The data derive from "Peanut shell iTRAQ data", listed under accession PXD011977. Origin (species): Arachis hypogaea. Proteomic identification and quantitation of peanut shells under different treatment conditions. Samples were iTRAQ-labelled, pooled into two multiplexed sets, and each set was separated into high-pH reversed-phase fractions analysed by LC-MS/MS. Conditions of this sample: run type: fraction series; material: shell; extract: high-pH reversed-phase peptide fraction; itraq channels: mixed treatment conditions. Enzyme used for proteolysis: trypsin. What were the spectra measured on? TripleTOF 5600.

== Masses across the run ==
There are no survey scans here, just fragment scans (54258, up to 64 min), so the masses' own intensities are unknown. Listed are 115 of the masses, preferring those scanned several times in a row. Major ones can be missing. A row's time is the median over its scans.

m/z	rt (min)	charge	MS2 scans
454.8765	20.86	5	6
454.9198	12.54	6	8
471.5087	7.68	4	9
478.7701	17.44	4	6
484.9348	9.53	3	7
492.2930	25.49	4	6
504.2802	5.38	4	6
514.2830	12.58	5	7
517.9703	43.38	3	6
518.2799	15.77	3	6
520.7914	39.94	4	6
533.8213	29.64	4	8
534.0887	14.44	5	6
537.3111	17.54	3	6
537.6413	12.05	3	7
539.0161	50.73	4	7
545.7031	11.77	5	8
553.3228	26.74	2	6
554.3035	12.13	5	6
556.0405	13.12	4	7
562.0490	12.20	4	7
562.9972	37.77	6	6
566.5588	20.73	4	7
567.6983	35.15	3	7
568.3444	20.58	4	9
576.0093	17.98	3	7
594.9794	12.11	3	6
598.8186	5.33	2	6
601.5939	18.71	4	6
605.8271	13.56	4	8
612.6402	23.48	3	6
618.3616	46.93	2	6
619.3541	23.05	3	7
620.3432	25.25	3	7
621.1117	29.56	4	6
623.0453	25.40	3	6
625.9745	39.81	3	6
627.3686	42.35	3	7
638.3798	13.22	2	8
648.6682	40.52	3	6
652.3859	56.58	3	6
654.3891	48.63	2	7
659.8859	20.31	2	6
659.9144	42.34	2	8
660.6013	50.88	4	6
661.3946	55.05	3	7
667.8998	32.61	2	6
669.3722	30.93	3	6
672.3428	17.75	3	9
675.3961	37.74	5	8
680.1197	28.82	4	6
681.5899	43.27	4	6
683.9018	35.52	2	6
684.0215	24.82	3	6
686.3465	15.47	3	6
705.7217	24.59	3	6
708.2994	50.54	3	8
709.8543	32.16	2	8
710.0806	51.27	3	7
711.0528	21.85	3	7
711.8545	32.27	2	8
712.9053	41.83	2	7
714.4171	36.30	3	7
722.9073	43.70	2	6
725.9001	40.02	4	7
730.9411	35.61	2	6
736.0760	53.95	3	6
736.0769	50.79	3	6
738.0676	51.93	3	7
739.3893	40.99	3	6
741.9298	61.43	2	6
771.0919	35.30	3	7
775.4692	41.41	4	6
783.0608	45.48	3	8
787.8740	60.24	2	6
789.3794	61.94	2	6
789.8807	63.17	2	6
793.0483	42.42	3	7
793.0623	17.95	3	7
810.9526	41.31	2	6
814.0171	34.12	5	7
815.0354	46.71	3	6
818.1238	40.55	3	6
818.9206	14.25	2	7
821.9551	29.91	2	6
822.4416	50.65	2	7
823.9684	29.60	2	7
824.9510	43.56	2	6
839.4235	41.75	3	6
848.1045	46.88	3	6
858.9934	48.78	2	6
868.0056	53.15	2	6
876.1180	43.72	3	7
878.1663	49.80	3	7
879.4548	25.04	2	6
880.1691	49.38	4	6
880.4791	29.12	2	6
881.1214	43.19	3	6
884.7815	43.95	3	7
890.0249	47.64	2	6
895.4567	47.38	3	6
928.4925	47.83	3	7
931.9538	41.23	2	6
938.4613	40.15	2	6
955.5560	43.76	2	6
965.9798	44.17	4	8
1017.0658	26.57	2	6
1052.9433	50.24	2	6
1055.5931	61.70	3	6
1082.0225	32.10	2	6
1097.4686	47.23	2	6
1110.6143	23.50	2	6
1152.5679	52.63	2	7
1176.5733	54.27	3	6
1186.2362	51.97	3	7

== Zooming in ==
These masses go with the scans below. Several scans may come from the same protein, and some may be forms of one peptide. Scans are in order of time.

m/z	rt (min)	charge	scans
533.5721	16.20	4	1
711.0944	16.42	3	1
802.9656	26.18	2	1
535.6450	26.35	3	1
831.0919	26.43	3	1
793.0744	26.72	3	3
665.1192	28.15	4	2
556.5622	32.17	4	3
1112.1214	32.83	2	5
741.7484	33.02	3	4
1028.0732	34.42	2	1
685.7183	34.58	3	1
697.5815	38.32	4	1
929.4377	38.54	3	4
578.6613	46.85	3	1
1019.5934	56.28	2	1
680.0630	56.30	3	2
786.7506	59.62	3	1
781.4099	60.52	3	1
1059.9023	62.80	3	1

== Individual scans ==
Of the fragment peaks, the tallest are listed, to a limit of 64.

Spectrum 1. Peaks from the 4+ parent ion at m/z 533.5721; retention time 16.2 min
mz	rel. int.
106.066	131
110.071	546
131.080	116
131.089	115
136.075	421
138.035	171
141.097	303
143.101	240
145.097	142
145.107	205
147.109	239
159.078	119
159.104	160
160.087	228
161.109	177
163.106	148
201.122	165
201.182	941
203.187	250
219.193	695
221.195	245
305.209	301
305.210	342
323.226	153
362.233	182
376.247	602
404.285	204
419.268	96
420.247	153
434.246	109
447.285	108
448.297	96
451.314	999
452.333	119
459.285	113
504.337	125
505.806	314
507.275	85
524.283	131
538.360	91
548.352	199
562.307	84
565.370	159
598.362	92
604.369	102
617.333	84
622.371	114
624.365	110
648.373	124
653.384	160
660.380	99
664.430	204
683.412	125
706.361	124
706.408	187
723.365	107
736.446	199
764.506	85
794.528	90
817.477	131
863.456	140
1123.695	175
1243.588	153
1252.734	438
Matches:
1. (itraq8)-GK(itraq8)TDIELLDSK(itraq8) 0.99
From: DNA gyrase subunit A, chloroplastic/mitochondrial (Ahy_A10g047099, A0A445B1K5)
Interpreted peaks: 305.210 (whole tag) | 362.233 (b1) | 448.297 (b3++) | 451.314 (y1) | 505.806 (b4++) | 538.360 (y2) | 653.384 (y3) | 660.380 (y9-H2O++) | 683.412 (b7++) | 794.528 (b2) | 1123.695 (b5) | 1252.734 (b6)

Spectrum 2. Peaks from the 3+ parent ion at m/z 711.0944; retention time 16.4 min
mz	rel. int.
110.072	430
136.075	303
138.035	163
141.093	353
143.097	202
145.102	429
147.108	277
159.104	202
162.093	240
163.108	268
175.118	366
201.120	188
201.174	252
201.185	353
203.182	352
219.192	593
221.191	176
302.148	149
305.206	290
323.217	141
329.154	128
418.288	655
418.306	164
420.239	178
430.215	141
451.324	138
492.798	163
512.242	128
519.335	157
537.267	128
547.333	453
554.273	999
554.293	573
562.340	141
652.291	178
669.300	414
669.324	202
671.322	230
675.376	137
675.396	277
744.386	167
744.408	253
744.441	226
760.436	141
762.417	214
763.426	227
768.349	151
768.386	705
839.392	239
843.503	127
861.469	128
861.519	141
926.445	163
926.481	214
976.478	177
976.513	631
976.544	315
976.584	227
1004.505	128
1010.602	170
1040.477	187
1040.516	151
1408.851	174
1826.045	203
Matches:
1. (itraq8)-GK(itraq8)TDIELLDSK(itraq8) 0.55
From: DNA gyrase subunit A, chloroplastic/mitochondrial (Ahy_A10g047099, A0A445B1K5), if the peptide is right
Interpreted peaks: 451.324 (y1) | 562.340 (b5++) | 861.519 (y5-H2O) | 1010.602 (b4)

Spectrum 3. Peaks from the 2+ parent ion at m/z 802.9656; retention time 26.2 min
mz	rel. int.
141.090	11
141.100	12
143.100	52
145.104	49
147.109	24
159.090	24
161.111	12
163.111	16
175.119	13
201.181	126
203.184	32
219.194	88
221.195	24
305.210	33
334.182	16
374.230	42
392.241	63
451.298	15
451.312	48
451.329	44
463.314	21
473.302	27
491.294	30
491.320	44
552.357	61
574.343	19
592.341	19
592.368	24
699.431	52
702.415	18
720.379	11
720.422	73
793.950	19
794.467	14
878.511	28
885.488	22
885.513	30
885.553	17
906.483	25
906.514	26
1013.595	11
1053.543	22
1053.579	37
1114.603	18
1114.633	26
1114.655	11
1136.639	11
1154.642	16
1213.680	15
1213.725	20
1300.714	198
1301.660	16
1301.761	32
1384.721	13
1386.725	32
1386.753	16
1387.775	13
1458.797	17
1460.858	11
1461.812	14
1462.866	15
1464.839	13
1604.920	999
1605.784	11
Matches:
1. (itraq8)-SVTQWFTK(itraq8) 0.99
From: Signal peptidase complex subunit 2 (Ahy_B07g087867, A0A444YD49)
Interpreted peaks: 159.090 (immonium W) | 392.241 (b1) | 451.312 (y1) | 463.314 (a2) | 473.302 (b2-H2O) | 491.320 (b2) | 552.357 (y2) | 574.343 (b3-H2O) | 592.368 (b3) | 699.431 (y3) | 702.415 (b4-H2O) | 720.422 (b4) | 793.950 (precursor-H2O++) | 794.467 (precursor-NH3++) | 878.511 (a5) | 885.513 (y4) | 906.514 (b5) | 1053.579 (b6) | 1114.633 (y6) | 1213.680 (y7) | 1604.920 (precursor)

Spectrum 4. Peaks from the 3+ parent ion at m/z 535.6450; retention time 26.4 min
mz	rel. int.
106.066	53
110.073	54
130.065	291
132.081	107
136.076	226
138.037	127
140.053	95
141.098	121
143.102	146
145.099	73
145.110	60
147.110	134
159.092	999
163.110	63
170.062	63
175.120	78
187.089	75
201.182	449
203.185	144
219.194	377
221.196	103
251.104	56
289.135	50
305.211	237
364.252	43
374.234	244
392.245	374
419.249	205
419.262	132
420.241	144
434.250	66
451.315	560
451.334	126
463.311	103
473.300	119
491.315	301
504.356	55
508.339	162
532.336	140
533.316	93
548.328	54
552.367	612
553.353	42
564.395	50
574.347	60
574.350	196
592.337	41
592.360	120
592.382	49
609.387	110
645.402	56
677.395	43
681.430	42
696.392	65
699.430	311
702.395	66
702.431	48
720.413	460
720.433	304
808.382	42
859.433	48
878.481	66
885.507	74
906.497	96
The same neutral mass as scan 3, at another charge and at about the same time. Shared peaks include scan 3's b2, b3, b4, b5, y1, y2, y3 and y4.
Matches:
1. (itraq8)-SVTQWFTK(itraq8) 0.99
From: Signal peptidase complex subunit 2 (Ahy_B07g087867, A0A444YD49)
Interpreted peaks: 159.092 (immonium W) | 305.211 (whole tag) | 364.252 (a1) | 392.245 (b1) | 434.250 (y4-H2O++) | 451.315 (y1) | 463.311 (a2) | 473.300 (b2-H2O) | 491.315 (b2) | 552.367 (y2) | 574.350 (b3-H2O) | 592.360 (b3) | 681.430 (y3-H2O) | 699.430 (y3) | 702.395 (b4-H2O) | 720.413 (b4) | 885.507 (y4) | 906.497 (b5)

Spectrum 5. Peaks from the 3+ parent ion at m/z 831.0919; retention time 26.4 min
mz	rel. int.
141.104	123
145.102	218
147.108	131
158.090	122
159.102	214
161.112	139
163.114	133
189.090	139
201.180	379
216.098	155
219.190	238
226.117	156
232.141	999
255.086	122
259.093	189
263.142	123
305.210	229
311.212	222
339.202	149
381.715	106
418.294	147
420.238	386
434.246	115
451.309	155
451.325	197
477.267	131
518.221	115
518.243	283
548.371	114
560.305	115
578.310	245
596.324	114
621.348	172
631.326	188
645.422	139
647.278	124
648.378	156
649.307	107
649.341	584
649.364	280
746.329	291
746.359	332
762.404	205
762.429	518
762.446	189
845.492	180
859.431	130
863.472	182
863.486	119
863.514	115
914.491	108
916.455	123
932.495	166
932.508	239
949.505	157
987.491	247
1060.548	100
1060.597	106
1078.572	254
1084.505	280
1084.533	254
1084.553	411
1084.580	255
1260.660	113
Matches:
1. (itraq8)-DGTALTSQLSEPAGIVEGNN(deam)GR 0.98
From: a variant or close relative of Thioredoxin domain-containing protein (Ahy_A06g027309, A0A445CN95)
Interpreted peaks: 158.090 (y1-NH3) | 232.141 (y2) | 339.202 (internal-PAGI) | 420.238 (b1) | 477.267 (b2) | 560.305 (b3-H2O) | 578.310 (b3) | 631.326 (b4-H2O) | 647.278 (y6) | 649.341 (b4) | 746.329 (y7) | 762.429 (b5) | 859.431 (y8) | 863.472 (b6) | 916.455 (y9) | 932.495 (b7-H2O) | 987.491 (y10) | 1060.548 (b8-H2O) | 1078.572 (b8) | 1084.533 (y11) | 1260.660 (b10-H2O)

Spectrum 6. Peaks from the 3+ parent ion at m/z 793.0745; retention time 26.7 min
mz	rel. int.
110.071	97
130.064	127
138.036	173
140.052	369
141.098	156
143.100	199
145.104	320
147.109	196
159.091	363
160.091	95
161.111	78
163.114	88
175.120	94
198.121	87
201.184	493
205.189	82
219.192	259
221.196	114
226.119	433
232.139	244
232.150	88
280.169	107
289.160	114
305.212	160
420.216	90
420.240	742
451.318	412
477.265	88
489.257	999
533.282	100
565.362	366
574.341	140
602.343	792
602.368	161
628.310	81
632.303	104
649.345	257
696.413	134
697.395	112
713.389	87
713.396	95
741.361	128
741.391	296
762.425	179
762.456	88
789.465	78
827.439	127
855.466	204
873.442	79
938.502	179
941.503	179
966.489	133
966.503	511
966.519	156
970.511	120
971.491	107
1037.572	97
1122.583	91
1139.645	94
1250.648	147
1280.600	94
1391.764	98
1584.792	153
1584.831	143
Matches:
1. (itraq8)-DGTALTSQLSEPAGIVEGN(deam)GR 0.70
From: Thioredoxin domain-containing protein (Ahy_A06g027309, A0A445CN95), if the peptide is right
Interpreted peaks: 175.120 (y1) | 232.139 (y2) | 305.212 (whole tag) | 420.240 (b1) | 477.265 (b2) | 632.303 (y6) | 649.345 (b4) | 762.425 (b5) | 873.442 (y9) | 970.511 (y10)

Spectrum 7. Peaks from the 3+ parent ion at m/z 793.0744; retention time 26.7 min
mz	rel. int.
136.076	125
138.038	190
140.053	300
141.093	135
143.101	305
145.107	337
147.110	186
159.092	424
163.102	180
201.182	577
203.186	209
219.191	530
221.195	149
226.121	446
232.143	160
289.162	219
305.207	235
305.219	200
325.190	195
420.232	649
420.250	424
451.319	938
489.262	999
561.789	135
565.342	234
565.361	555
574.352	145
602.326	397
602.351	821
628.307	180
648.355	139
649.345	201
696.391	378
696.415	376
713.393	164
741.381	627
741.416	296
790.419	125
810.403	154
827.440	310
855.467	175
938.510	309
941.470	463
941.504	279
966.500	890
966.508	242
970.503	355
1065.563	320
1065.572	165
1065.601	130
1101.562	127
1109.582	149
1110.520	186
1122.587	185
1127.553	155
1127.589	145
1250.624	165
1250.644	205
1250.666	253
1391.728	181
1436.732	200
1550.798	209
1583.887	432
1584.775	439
Matches:
1. (itraq8)-DGTALTSQLSEPAGIVEGN(deam)GR 0.25
From: Thioredoxin domain-containing protein (Ahy_A06g027309, A0A445CN95), if the peptide is right
Interpreted peaks: 232.143 (y2) | 420.232 (b1) | 649.345 (b4) | 970.503 (y10)

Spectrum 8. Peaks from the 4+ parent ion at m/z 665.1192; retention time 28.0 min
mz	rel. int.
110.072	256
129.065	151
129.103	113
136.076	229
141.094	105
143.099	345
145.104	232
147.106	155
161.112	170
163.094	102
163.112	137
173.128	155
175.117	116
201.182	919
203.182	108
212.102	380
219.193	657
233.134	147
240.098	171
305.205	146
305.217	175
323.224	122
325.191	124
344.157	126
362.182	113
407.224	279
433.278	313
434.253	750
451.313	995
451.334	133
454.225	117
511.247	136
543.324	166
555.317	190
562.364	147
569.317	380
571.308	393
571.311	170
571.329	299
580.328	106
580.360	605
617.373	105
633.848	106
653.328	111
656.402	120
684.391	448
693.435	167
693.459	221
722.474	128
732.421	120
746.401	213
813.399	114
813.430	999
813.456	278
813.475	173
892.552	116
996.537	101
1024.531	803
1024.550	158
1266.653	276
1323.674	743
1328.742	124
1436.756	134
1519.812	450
Matches:
1. (itraq8)-EHLEPNLEGLTVEQAIEK(itraq8) 0.99
From: Lipoxygenase (Ahy_B08g094358, A0A444Y8X9)
Interpreted peaks: 110.072 (immonium H) | 212.102 (internal-PN) | 407.224 (b4++) | 434.253 (b1) | 451.313 (y1) | 454.225 (internal-LEPN) | 511.247 (internal-PNLEG) | 543.324 (a2) | 569.317 (b7++) | 571.311 (b2) | 580.360 (y2) | 653.328 (b9-H2O++) | 656.402 (a3) | 684.391 (b3) | 693.435 (y3) | 813.430 (b4) | 892.552 (y5) | 996.537 (a6) | 1024.531 (b6) | 1266.653 (b8) | 1323.674 (b9) | 1436.756 (b10) | 1519.812 (b11-H2O)

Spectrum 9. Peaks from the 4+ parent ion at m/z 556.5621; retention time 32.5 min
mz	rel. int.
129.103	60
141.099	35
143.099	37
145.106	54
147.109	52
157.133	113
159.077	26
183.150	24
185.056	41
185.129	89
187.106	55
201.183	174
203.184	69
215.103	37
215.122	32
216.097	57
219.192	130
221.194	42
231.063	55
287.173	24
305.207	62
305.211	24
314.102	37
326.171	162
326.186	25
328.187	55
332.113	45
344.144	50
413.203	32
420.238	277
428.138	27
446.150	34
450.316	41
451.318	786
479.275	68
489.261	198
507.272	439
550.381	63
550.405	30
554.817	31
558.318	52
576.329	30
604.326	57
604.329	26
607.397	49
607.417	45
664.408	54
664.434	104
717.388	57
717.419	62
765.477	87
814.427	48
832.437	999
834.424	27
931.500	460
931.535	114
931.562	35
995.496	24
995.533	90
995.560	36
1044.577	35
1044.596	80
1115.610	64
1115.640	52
Matches:
1. (itraq8)-DSPLDVIAIN(deam)DTGGVK(itraq8) 0.95
From: Glyceraldehyde-3-phosphate dehydrogenase (F8UX79)
Interpreted peaks: 157.133 (internal-IA-CO) | 159.077 (internal-TG) | 185.129 (internal-IA) | 187.106 (internal-DV-CO) | 215.103 (internal-DV) | 216.097 (internal-TGG) | 231.063 (internal-N(deam)D) | 305.211 (whole tag) | 326.171 (internal-PLD) | 328.187 (internal-LDV) | 344.144 (internal-IN(deam)D) | 413.203 (internal-SPLD) | 420.238 (b1) | 451.318 (y1) | 479.275 (a2) | 489.261 (b2-H2O) | 507.272 (b2) | 550.381 (y2) | 554.817 (y8++) | 576.329 (a3) | 604.326 (b3) | 607.417 (y3) | 664.434 (y4) | 717.419 (b4) | 765.477 (y5) | 814.427 (b5-H2O) | 832.437 (b5) | 931.500 (b6) | 995.533 (y7) | 1044.596 (b7) | 1115.610 (b8)

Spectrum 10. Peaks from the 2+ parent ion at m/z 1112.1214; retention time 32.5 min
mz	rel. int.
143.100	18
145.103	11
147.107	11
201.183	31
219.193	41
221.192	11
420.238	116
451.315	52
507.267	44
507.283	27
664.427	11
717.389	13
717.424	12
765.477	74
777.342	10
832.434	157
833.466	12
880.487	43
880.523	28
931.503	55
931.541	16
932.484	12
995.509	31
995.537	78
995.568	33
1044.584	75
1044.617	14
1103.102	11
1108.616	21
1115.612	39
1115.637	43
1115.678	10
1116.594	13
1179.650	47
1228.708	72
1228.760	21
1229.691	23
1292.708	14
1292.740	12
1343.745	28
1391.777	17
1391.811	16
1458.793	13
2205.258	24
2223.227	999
Same neutral mass as scan 9, in a different charge state and at about the same time. The peaks in common include that scan's b2, b5, b6, b7, y1, y4, y5 and y7.
Matches:
1. (itraq8)-DSPLDVIAIN(deam)DTGGVK(itraq8) 0.98
From: Glyceraldehyde-3-phosphate dehydrogenase (F8UX79)
Interpreted peaks: 420.238 (b1) | 451.315 (y1) | 507.267 (b2) | 664.427 (y4) | 765.477 (y5) | 832.434 (b5) | 880.487 (y6) | 931.503 (b6) | 995.537 (y7) | 1044.584 (b7) | 1103.102 (precursor-H2O++) | 1108.616 (y8) | 1115.637 (b8) | 1179.650 (y9) | 1228.708 (b9) | 1292.740 (y10) | 1343.745 (b10) | 1391.811 (y11) | 2223.227 (precursor)

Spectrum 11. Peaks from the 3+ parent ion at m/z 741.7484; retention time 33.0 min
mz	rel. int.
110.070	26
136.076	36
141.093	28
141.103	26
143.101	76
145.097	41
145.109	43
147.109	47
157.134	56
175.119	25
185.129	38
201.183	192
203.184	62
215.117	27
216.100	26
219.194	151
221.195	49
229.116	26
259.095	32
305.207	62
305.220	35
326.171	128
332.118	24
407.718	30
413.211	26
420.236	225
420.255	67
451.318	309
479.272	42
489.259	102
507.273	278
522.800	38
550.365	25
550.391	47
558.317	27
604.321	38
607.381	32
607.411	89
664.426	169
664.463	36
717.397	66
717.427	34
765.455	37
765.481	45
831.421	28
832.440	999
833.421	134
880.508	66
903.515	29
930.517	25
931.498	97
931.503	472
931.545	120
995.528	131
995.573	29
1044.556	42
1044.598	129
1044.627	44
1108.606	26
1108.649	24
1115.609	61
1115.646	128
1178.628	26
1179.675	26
The same neutral mass as scan 9, at another charge. Shared peaks include scan 9's b7, b8, y1, y2, y3, y4, y5 and y7.
Matches:
1. (itraq8)-DSPLDVIAIN(deam)DTGGVK(itraq8) 0.99
From: Glyceraldehyde-3-phosphate dehydrogenase (F8UX79)
Interpreted peaks: 157.134 (internal-IA-CO) | 185.129 (internal-IA) | 229.116 (internal-LD) | 326.171 (internal-PLD) | 420.236 (b1) | 451.318 (y1) | 479.272 (a2) | 489.259 (b2-H2O) | 507.273 (b2) | 550.391 (y2) | 604.321 (b3) | 607.411 (y3) | 664.426 (y4) | 717.397 (b4) | 765.481 (y5) | 832.440 (b5) | 880.508 (y6) | 903.515 (a6) | 931.503 (b6) | 995.528 (y7) | 1044.598 (b7) | 1108.606 (y8) | 1115.609 (b8) | 1179.675 (y9)

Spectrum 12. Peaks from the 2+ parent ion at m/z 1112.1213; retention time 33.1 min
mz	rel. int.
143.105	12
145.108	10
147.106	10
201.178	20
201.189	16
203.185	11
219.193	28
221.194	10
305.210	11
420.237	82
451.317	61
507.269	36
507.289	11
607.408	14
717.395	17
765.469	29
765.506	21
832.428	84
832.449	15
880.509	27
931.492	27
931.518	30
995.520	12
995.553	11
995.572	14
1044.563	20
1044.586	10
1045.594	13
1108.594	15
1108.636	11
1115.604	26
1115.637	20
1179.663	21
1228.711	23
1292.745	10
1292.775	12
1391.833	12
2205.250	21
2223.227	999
The same precursor as scan 10. Shared peaks include that scan's b8, b9, y1, y5, y7, y8, y9 and y10.
Matches:
1. (itraq8)-DSPLDVIAIN(deam)DTGGVK(itraq8) 0.99
From: Glyceraldehyde-3-phosphate dehydrogenase (F8UX79)
Interpreted peaks: 305.210 (whole tag) | 420.237 (b1) | 451.317 (y1) | 507.269 (b2) | 607.408 (y3) | 717.395 (b4) | 765.469 (y5) | 832.428 (b5) | 880.509 (y6) | 931.492 (b6) | 995.520 (y7) | 1044.586 (b7) | 1045.594 (b7 M+1) | 1108.636 (y8) | 1115.637 (b8) | 1179.663 (y9) | 1228.711 (b9) | 1292.745 (y10) | 2223.227 (precursor)

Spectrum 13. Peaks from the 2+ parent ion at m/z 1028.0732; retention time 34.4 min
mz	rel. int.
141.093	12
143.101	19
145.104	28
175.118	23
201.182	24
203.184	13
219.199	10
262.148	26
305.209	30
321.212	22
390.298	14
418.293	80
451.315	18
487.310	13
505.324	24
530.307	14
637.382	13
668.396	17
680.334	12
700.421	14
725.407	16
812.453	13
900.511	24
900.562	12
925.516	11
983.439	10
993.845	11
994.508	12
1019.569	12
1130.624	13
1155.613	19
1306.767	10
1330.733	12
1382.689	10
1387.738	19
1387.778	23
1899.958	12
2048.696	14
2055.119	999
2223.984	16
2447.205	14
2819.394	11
Matches:
1. (itraq8)-LSYGSITELSGIQVQR 0.99
From: Uncharacterized protein (Ahy_B03g068805, A0A445ABE3)
Interpreted peaks: 175.118 (y1) | 305.209 (whole tag) | 390.298 (a1) | 418.293 (b1) | 487.310 (b2-H2O) | 505.324 (b2) | 530.307 (y4) | 668.396 (b3) | 700.421 (y6) | 725.407 (b4) | 812.453 (b5) | 900.511 (y8) | 925.516 (b6) | 1019.569 (precursor-NH3++) | 1130.624 (y10) | 1155.613 (b8) | 1330.733 (y12) | 1387.738 (y13) | 2055.119 (precursor)

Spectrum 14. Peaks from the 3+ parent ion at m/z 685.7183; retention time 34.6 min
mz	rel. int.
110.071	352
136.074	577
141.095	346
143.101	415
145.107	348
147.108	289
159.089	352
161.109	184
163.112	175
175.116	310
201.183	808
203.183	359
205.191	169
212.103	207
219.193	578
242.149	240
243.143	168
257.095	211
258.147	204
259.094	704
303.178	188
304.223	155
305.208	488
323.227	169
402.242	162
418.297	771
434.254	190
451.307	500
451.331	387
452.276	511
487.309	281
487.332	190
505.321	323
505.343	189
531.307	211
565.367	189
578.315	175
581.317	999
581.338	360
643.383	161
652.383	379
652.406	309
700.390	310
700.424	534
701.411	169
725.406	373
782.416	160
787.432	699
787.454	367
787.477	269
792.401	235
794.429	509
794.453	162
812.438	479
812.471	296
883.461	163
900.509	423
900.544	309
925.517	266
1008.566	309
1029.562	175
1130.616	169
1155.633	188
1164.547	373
Same neutral mass as scan 13, at another charge and at about the same time. Recurring here: that scan's b2, b4, b5, b6, b8, y1, y8 and y10.
Matches:
1. (itraq8)-LSYGSITELSGIQVQR 0.99
From: Uncharacterized protein (Ahy_B03g068805, A0A445ABE3)
Interpreted peaks: 136.074 (immonium Y) | 175.116 (y1) | 303.178 (y2) | 305.208 (whole tag) | 402.242 (y3) | 418.297 (b1) | 487.309 (b2-H2O) | 505.321 (b2) | 643.383 (y5) | 700.390 (y6) | 725.406 (b4) | 787.432 (y7) | 794.429 (b5-H2O) | 812.438 (b5) | 900.509 (y8) | 925.517 (b6) | 1008.566 (b7-H2O) | 1029.562 (y9) | 1130.616 (y10) | 1155.633 (b8)

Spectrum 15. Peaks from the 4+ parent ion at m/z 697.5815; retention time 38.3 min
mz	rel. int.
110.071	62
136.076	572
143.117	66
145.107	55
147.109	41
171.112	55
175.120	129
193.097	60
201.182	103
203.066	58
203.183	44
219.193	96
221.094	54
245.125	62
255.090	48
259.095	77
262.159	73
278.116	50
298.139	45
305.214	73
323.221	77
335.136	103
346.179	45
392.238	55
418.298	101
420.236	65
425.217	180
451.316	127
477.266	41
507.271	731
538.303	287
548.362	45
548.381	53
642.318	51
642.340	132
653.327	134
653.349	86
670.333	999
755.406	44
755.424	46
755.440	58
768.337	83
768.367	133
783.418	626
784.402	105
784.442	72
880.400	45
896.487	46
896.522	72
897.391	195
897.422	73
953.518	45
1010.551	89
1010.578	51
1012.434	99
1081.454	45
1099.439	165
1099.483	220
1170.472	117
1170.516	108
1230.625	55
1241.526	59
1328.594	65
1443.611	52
Matches:
1. (itraq8)-SDYLLGGYGIDSAASDEDDLYSR via the M+1 peak 0.99
From: 26S proteasome regulatory subunit 6B homolog (Ahy_A01g003134, A0A445ESM3)
Interpreted peaks: 136.076 (immonium Y) | 143.117 (internal-LG-CO) | 171.112 (internal-LG) | 175.120 (y1) | 203.066 (internal-DS) | 245.125 (y2-NH3) | 278.116 (internal-GGY) | 305.214 (whole tag) | 335.136 (internal-GGYG) | 392.238 (b1) | 425.217 (y3) | 507.271 (b2) | 538.303 (y4) | 642.340 (a3) | 653.327 (y5) | 670.333 (b3) | 755.424 (a4) | 768.337 (y6) | 783.418 (b4) | 896.487 (b5) | 897.391 (y7) | 953.518 (b6) | 1010.551 (b7) | 1012.434 (y8) | 1081.454 (y9-H2O) | 1099.439 (y9) | 1170.472 (y10) | 1230.625 (b9) | 1241.526 (y11) | 1443.611 (y13)

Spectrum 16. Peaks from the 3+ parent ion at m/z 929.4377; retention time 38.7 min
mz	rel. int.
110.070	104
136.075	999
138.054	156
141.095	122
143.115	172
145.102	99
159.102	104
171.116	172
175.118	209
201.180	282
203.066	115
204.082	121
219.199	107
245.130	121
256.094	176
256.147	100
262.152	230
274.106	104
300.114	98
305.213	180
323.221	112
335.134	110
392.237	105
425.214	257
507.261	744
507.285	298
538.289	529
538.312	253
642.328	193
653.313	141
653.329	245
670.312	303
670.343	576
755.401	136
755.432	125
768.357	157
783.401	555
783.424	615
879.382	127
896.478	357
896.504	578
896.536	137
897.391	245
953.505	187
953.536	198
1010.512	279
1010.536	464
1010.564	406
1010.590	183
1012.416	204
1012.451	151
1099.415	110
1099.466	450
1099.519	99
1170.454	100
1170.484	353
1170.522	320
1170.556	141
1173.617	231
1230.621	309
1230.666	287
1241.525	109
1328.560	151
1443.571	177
Matches:
1. (itraq8)-SDYLLGGYGIDSAASDEDDLYSR 0.99
From: 26S proteasome regulatory subunit 6B homolog (Ahy_A01g003134, A0A445ESM3)
Interpreted peaks: 136.075 (immonium Y) | 175.118 (y1) | 203.066 (internal-DS) | 262.152 (y2) | 305.213 (whole tag) | 335.134 (internal-GGYG) | 392.237 (b1) | 425.214 (y3) | 538.289 (y4) | 642.328 (a3) | 653.329 (y5) | 670.343 (b3) | 768.357 (y6) | 783.424 (b4) | 879.382 (y7-H2O) | 896.504 (b5) | 897.391 (y7) | 953.536 (b6) | 1010.536 (b7) | 1012.416 (y8) | 1099.466 (y9) | 1170.484 (y10) | 1173.617 (b8) | 1230.621 (b9) | 1241.525 (y11) | 1328.560 (y12) | 1443.571 (y13)

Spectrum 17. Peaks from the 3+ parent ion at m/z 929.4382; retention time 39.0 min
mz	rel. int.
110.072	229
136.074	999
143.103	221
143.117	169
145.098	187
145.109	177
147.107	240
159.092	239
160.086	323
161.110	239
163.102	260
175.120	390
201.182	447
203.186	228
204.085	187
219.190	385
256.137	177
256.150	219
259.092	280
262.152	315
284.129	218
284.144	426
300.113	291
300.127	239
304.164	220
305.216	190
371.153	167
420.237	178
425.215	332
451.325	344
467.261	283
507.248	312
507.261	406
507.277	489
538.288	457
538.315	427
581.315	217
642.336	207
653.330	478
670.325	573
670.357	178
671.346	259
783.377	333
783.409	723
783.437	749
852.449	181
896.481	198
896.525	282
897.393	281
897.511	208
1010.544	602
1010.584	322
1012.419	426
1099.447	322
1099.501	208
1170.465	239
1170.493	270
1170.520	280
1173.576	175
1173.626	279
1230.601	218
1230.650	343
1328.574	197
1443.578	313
Same precursor as scan 16 and at about the same time. The peaks in common include scan 16's y4, y5, y7, y8, y9, y10, y12 and y13.
Matches:
1. (itraq8)-SDYLLGGYGIDSAASDEDDLYSR 0.99
From: 26S proteasome regulatory subunit 6B homolog (Ahy_A01g003134, A0A445ESM3)
Interpreted peaks: 136.074 (immonium Y) | 175.120 (y1) | 262.152 (y2) | 425.215 (y3) | 507.277 (b2) | 538.288 (y4) | 642.336 (a3) | 653.330 (y5) | 670.325 (b3) | 783.409 (b4) | 897.393 (y7) | 1010.544 (b7) | 1012.419 (y8) | 1099.447 (y9) | 1170.493 (y10) | 1173.626 (b8) | 1230.650 (b9) | 1328.574 (y12) | 1443.578 (y13)

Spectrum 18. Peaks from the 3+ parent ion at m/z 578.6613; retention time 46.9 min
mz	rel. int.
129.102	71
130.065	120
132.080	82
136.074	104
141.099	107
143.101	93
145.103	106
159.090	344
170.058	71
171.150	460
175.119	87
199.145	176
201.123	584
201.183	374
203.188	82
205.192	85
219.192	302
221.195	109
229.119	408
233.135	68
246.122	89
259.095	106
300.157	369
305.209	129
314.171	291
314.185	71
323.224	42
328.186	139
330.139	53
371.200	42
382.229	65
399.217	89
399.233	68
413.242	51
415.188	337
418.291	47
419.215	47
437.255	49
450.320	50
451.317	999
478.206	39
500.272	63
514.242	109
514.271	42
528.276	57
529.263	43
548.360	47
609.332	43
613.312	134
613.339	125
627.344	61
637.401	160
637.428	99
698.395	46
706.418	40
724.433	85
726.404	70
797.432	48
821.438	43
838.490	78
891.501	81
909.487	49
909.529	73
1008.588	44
Matches:
1. VVDLADIVANSWK(itraq8) 0.99
From: Glyceraldehyde-3-phosphate dehydrogenase (F8UX79)
Interpreted peaks: 159.090 (immonium W) | 171.150 (a2) | 199.145 (b2) | 300.157 (internal-DLA) | 314.171 (b3) | 328.186 (internal-VDL) | 413.242 (internal-LADI) | 451.317 (y1) | 613.312 (b6) | 637.401 (y2) | 706.418 (y3-H2O) | 724.433 (y3) | 726.404 (b7) | 821.438 (y4-NH3) | 891.501 (y5-H2O) | 1008.588 (y6)

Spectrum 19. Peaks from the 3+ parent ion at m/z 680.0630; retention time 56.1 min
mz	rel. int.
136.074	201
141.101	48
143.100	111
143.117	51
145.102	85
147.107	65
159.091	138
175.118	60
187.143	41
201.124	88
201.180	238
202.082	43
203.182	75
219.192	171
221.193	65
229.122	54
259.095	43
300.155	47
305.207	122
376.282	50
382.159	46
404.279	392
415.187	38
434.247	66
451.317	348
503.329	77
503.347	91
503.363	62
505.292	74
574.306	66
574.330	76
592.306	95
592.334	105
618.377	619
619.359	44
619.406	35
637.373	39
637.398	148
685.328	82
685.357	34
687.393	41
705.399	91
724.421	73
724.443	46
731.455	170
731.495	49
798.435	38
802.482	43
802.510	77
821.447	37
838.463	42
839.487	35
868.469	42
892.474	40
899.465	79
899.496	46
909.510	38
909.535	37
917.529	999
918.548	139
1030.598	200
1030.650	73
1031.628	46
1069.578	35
Against scan 18, this peptide measures about 304.21 Da heavier. Shared peaks include scan 18's y1, y2 and y3. Moved by the same mass: scan 18's b2 to 503.347, b3 to 618.377, b6 to 917.529, b7 to 1030.598.
Matches:
1. (itraq8)-VVDLADIVANSWK(itraq8) 0.99
From: Glyceraldehyde-3-phosphate dehydrogenase (F8UX79)
Interpreted peaks: 159.091 (immonium W) | 202.082 (internal-NS) | 300.155 (internal-DLA) | 376.282 (a1) | 404.279 (b1) | 451.317 (y1) | 503.347 (b2) | 618.377 (b3) | 637.398 (y2) | 724.421 (y3) | 731.455 (b4) | 802.510 (b5) | 821.447 (y4-NH3) | 838.463 (y4) | 892.474 (y5-NH3) | 909.510 (y5) | 917.529 (b6) | 1030.598 (b7)

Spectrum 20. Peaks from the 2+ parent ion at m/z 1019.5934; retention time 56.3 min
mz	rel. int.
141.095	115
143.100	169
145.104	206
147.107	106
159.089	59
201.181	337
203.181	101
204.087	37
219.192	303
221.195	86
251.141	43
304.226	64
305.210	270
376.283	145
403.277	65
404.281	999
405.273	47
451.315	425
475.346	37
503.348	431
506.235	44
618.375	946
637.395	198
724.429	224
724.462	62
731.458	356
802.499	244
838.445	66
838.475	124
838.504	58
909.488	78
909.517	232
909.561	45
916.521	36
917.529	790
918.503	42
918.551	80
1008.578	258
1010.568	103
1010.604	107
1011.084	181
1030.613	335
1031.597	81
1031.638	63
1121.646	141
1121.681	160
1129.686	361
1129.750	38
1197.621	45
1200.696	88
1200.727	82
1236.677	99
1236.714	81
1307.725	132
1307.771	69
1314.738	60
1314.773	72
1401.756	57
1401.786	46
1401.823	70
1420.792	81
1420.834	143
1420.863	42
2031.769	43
Same neutral mass as scan 19, in a different charge state and at about the same time. Shared peaks include that scan's b5, b6, b7, y1, y2, y3, y4 and y5.
Matches:
1. (itraq8)-VVDLADIVANSWK(itraq8) 0.99
From: Glyceraldehyde-3-phosphate dehydrogenase (F8UX79)
Interpreted peaks: 159.089 (immonium W) | 305.210 (whole tag) | 376.283 (a1) | 404.281 (b1) | 451.315 (y1) | 475.346 (a2) | 503.348 (b2) | 618.375 (b3) | 637.395 (y2) | 724.429 (y3) | 731.458 (b4) | 802.499 (b5) | 838.475 (y4) | 909.517 (y5) | 917.529 (b6) | 1008.578 (y6) | 1010.604 (precursor-H2O++) | 1011.084 (precursor-NH3++) | 1030.613 (b7) | 1121.646 (y7) | 1129.686 (b8) | 1200.727 (b9) | 1236.677 (y8) | 1307.725 (y9) | 1314.773 (b10) | 1401.786 (b11) | 1420.792 (y10)

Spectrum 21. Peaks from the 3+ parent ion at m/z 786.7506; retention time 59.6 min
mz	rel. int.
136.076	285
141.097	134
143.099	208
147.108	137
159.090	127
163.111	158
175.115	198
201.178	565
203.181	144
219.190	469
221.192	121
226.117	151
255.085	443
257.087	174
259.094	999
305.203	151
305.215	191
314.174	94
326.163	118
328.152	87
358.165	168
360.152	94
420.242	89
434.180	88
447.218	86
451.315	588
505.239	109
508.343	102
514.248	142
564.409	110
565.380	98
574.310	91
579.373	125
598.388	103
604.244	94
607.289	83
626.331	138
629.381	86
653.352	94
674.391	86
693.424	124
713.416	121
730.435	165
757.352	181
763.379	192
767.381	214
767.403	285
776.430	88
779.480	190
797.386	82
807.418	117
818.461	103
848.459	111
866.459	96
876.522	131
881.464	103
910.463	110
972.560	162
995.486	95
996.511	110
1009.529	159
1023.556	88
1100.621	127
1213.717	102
Matches:
1. (itraq8)-DLDDFVEAALM(ox)FYGK(itraq8) 0.50
2. (itraq8)-DLDDFVQAALM(ox)FYGK(itraq8) via the M+1 peak 0.40
From: Thioredoxin domain-containing protein (Ahy_A06g027309, A0A445CN95), if the peptide is right
Interpreted peaks (first sequence): 136.076 (immonium Y) | 305.215 (whole tag) | 420.242 (b1) | 451.315 (y1) | 508.343 (y2) | 763.379 (b4) | 818.461 (y4) | 910.463 (b5) | 1009.529 (b6)

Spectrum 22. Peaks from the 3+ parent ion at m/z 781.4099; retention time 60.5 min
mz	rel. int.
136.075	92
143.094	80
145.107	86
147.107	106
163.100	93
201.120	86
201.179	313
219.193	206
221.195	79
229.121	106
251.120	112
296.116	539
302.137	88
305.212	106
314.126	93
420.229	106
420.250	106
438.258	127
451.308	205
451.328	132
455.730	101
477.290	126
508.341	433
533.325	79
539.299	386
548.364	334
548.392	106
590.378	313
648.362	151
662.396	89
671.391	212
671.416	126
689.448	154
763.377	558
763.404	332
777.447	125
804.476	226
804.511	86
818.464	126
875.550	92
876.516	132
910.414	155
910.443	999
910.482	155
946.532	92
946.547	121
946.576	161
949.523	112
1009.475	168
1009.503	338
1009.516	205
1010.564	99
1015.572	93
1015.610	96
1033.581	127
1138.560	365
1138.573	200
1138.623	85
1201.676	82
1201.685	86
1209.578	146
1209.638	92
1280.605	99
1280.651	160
Matches:
1. (itraq8)-DLDDFVEAALMFYGK(itraq8) 0.99
From: Thioredoxin domain-containing protein (Ahy_A06g027309, A0A445CN95)
Interpreted peaks: 136.075 (immonium Y) | 305.212 (whole tag) | 508.341 (y2) | 533.325 (b2) | 648.362 (b3) | 671.391 (y3) | 763.377 (b4) | 818.464 (y4) | 910.443 (b5) | 949.523 (y5) | 1009.516 (b6) | 1138.560 (b7) | 1209.578 (b8) | 1280.651 (b9)

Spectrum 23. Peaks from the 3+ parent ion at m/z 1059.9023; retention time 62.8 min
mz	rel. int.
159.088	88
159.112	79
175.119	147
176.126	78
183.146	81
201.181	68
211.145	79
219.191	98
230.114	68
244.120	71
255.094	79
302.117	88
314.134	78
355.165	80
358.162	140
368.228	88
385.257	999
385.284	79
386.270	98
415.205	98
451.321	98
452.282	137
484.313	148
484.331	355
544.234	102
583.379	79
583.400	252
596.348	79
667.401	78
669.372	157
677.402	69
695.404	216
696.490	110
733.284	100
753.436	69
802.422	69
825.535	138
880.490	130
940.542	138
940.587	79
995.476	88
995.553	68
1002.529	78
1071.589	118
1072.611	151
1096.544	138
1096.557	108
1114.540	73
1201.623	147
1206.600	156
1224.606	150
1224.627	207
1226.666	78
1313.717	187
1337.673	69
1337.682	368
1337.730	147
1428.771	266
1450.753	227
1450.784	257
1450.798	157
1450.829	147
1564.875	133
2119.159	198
Matches:
1. (itraq8)-FGSVGQDTQLLLWDLEMDEIVVPLR 0.99
From: Uncharacterized protein (Ahy_A06g025861, A0A445CIW5)
Interpreted peaks: 175.119 (y1) | 211.145 (internal-PL) | 230.114 (internal-TQ) | 302.117 (internal-WD) | 358.162 (internal-DLE) | 368.228 (y3-NH3) | 385.257 (y3) | 452.282 (b1) | 484.331 (y4) | 583.400 (y5) | 677.402 (b4-H2O) | 695.404 (b4) | 696.490 (y6) | 825.535 (y7) | 880.490 (b6) | 940.542 (y8) | 1071.589 (y9) | 1096.557 (b8) | 1206.600 (b9-H2O) | 1224.606 (b9) | 1313.717 (y11) | 1337.682 (b10) | 1450.784 (b11)

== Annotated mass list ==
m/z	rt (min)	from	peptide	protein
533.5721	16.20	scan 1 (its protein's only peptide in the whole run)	(itraq8)-GK(itraq8)TDIELLDSK(itraq8)	DNA gyrase subunit A, chloroplastic/mitochondrial (A0A445B1K5) (rests on one peptide)
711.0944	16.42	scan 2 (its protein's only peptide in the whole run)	(itraq8)-GK(itraq8)TDIELLDSK(itraq8) (uncertain)	DNA gyrase subunit A, chloroplastic/mitochondrial (A0A445B1K5), if the peptide is right (rests on one peptide)
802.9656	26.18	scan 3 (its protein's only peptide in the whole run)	(itraq8)-SVTQWFTK(itraq8)	Signal peptidase complex subunit 2 (A0A444YD49) (rests on one peptide)
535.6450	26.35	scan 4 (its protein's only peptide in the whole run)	(itraq8)-SVTQWFTK(itraq8)	Signal peptidase complex subunit 2 (A0A444YD49) (rests on one peptide)
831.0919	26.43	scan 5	(itraq8)-DGTALTSQLSEPAGIVEGNN(deam)GR	a variant or close relative of Thioredoxin domain-containing protein (A0A445CN95)
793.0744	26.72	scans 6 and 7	(itraq8)-DGTALTSQLSEPAGIVEGN(deam)GR (uncertain)	Thioredoxin domain-containing protein (A0A445CN95), if the peptide is right
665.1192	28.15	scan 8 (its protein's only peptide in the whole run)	(itraq8)-EHLEPNLEGLTVEQAIEK(itraq8)	Lipoxygenase (A0A444Y8X9) (rests on one peptide)
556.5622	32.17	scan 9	(itraq8)-DSPLDVIAIN(deam)DTGGVK(itraq8)	Glyceraldehyde-3-phosphate dehydrogenase (F8UX79)
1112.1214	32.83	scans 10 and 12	(itraq8)-DSPLDVIAIN(deam)DTGGVK(itraq8)	Glyceraldehyde-3-phosphate dehydrogenase (F8UX79)
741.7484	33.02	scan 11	(itraq8)-DSPLDVIAIN(deam)DTGGVK(itraq8)	Glyceraldehyde-3-phosphate dehydrogenase (F8UX79)
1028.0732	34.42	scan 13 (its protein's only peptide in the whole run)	(itraq8)-LSYGSITELSGIQVQR	Uncharacterized protein (A0A445ABE3) (rests on one peptide)
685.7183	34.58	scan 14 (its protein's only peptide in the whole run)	(itraq8)-LSYGSITELSGIQVQR	Uncharacterized protein (A0A445ABE3) (rests on one peptide)
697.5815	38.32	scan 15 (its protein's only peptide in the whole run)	(itraq8)-SDYLLGGYGIDSAASDEDDLYSR via the M+1 peak	26S proteasome regulatory subunit 6B homolog (A0A445ESM3) (rests on one peptide)
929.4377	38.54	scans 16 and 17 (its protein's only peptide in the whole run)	(itraq8)-SDYLLGGYGIDSAASDEDDLYSR	26S proteasome regulatory subunit 6B homolog (A0A445ESM3) (rests on one peptide)
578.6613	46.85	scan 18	VVDLADIVANSWK(itraq8)	Glyceraldehyde-3-phosphate dehydrogenase (F8UX79)
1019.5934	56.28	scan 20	(itraq8)-VVDLADIVANSWK(itraq8)	Glyceraldehyde-3-phosphate dehydrogenase (F8UX79)
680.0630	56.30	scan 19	(itraq8)-VVDLADIVANSWK(itraq8)	Glyceraldehyde-3-phosphate dehydrogenase (F8UX79)
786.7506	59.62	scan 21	(itraq8)-DLDDFVEAALM(ox)FYGK(itraq8) (uncertain)	Thioredoxin domain-containing protein (A0A445CN95), if the peptide is right
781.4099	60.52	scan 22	(itraq8)-DLDDFVEAALMFYGK(itraq8)	Thioredoxin domain-containing protein (A0A445CN95)
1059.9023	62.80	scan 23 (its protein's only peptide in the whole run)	(itraq8)-FGSVGQDTQLLLWDLEMDEIVVPLR	Uncharacterized protein (A0A445CIW5) (rests on one peptide)

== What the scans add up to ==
- Scans 5 and 22: 2 peptides of Thioredoxin domain-containing protein (Ahy_A06g027309, A0A445CN95) or of its close relatives. Scans 6, 7 and 21 may belong here too.
- Scans 9, 10, 11, 12, 18, 19 and 20: 2 peptides of Glyceraldehyde-3-phosphate dehydrogenase (F8UX79). These scans cover residues 94-109 and 393-405 of its 405 residues.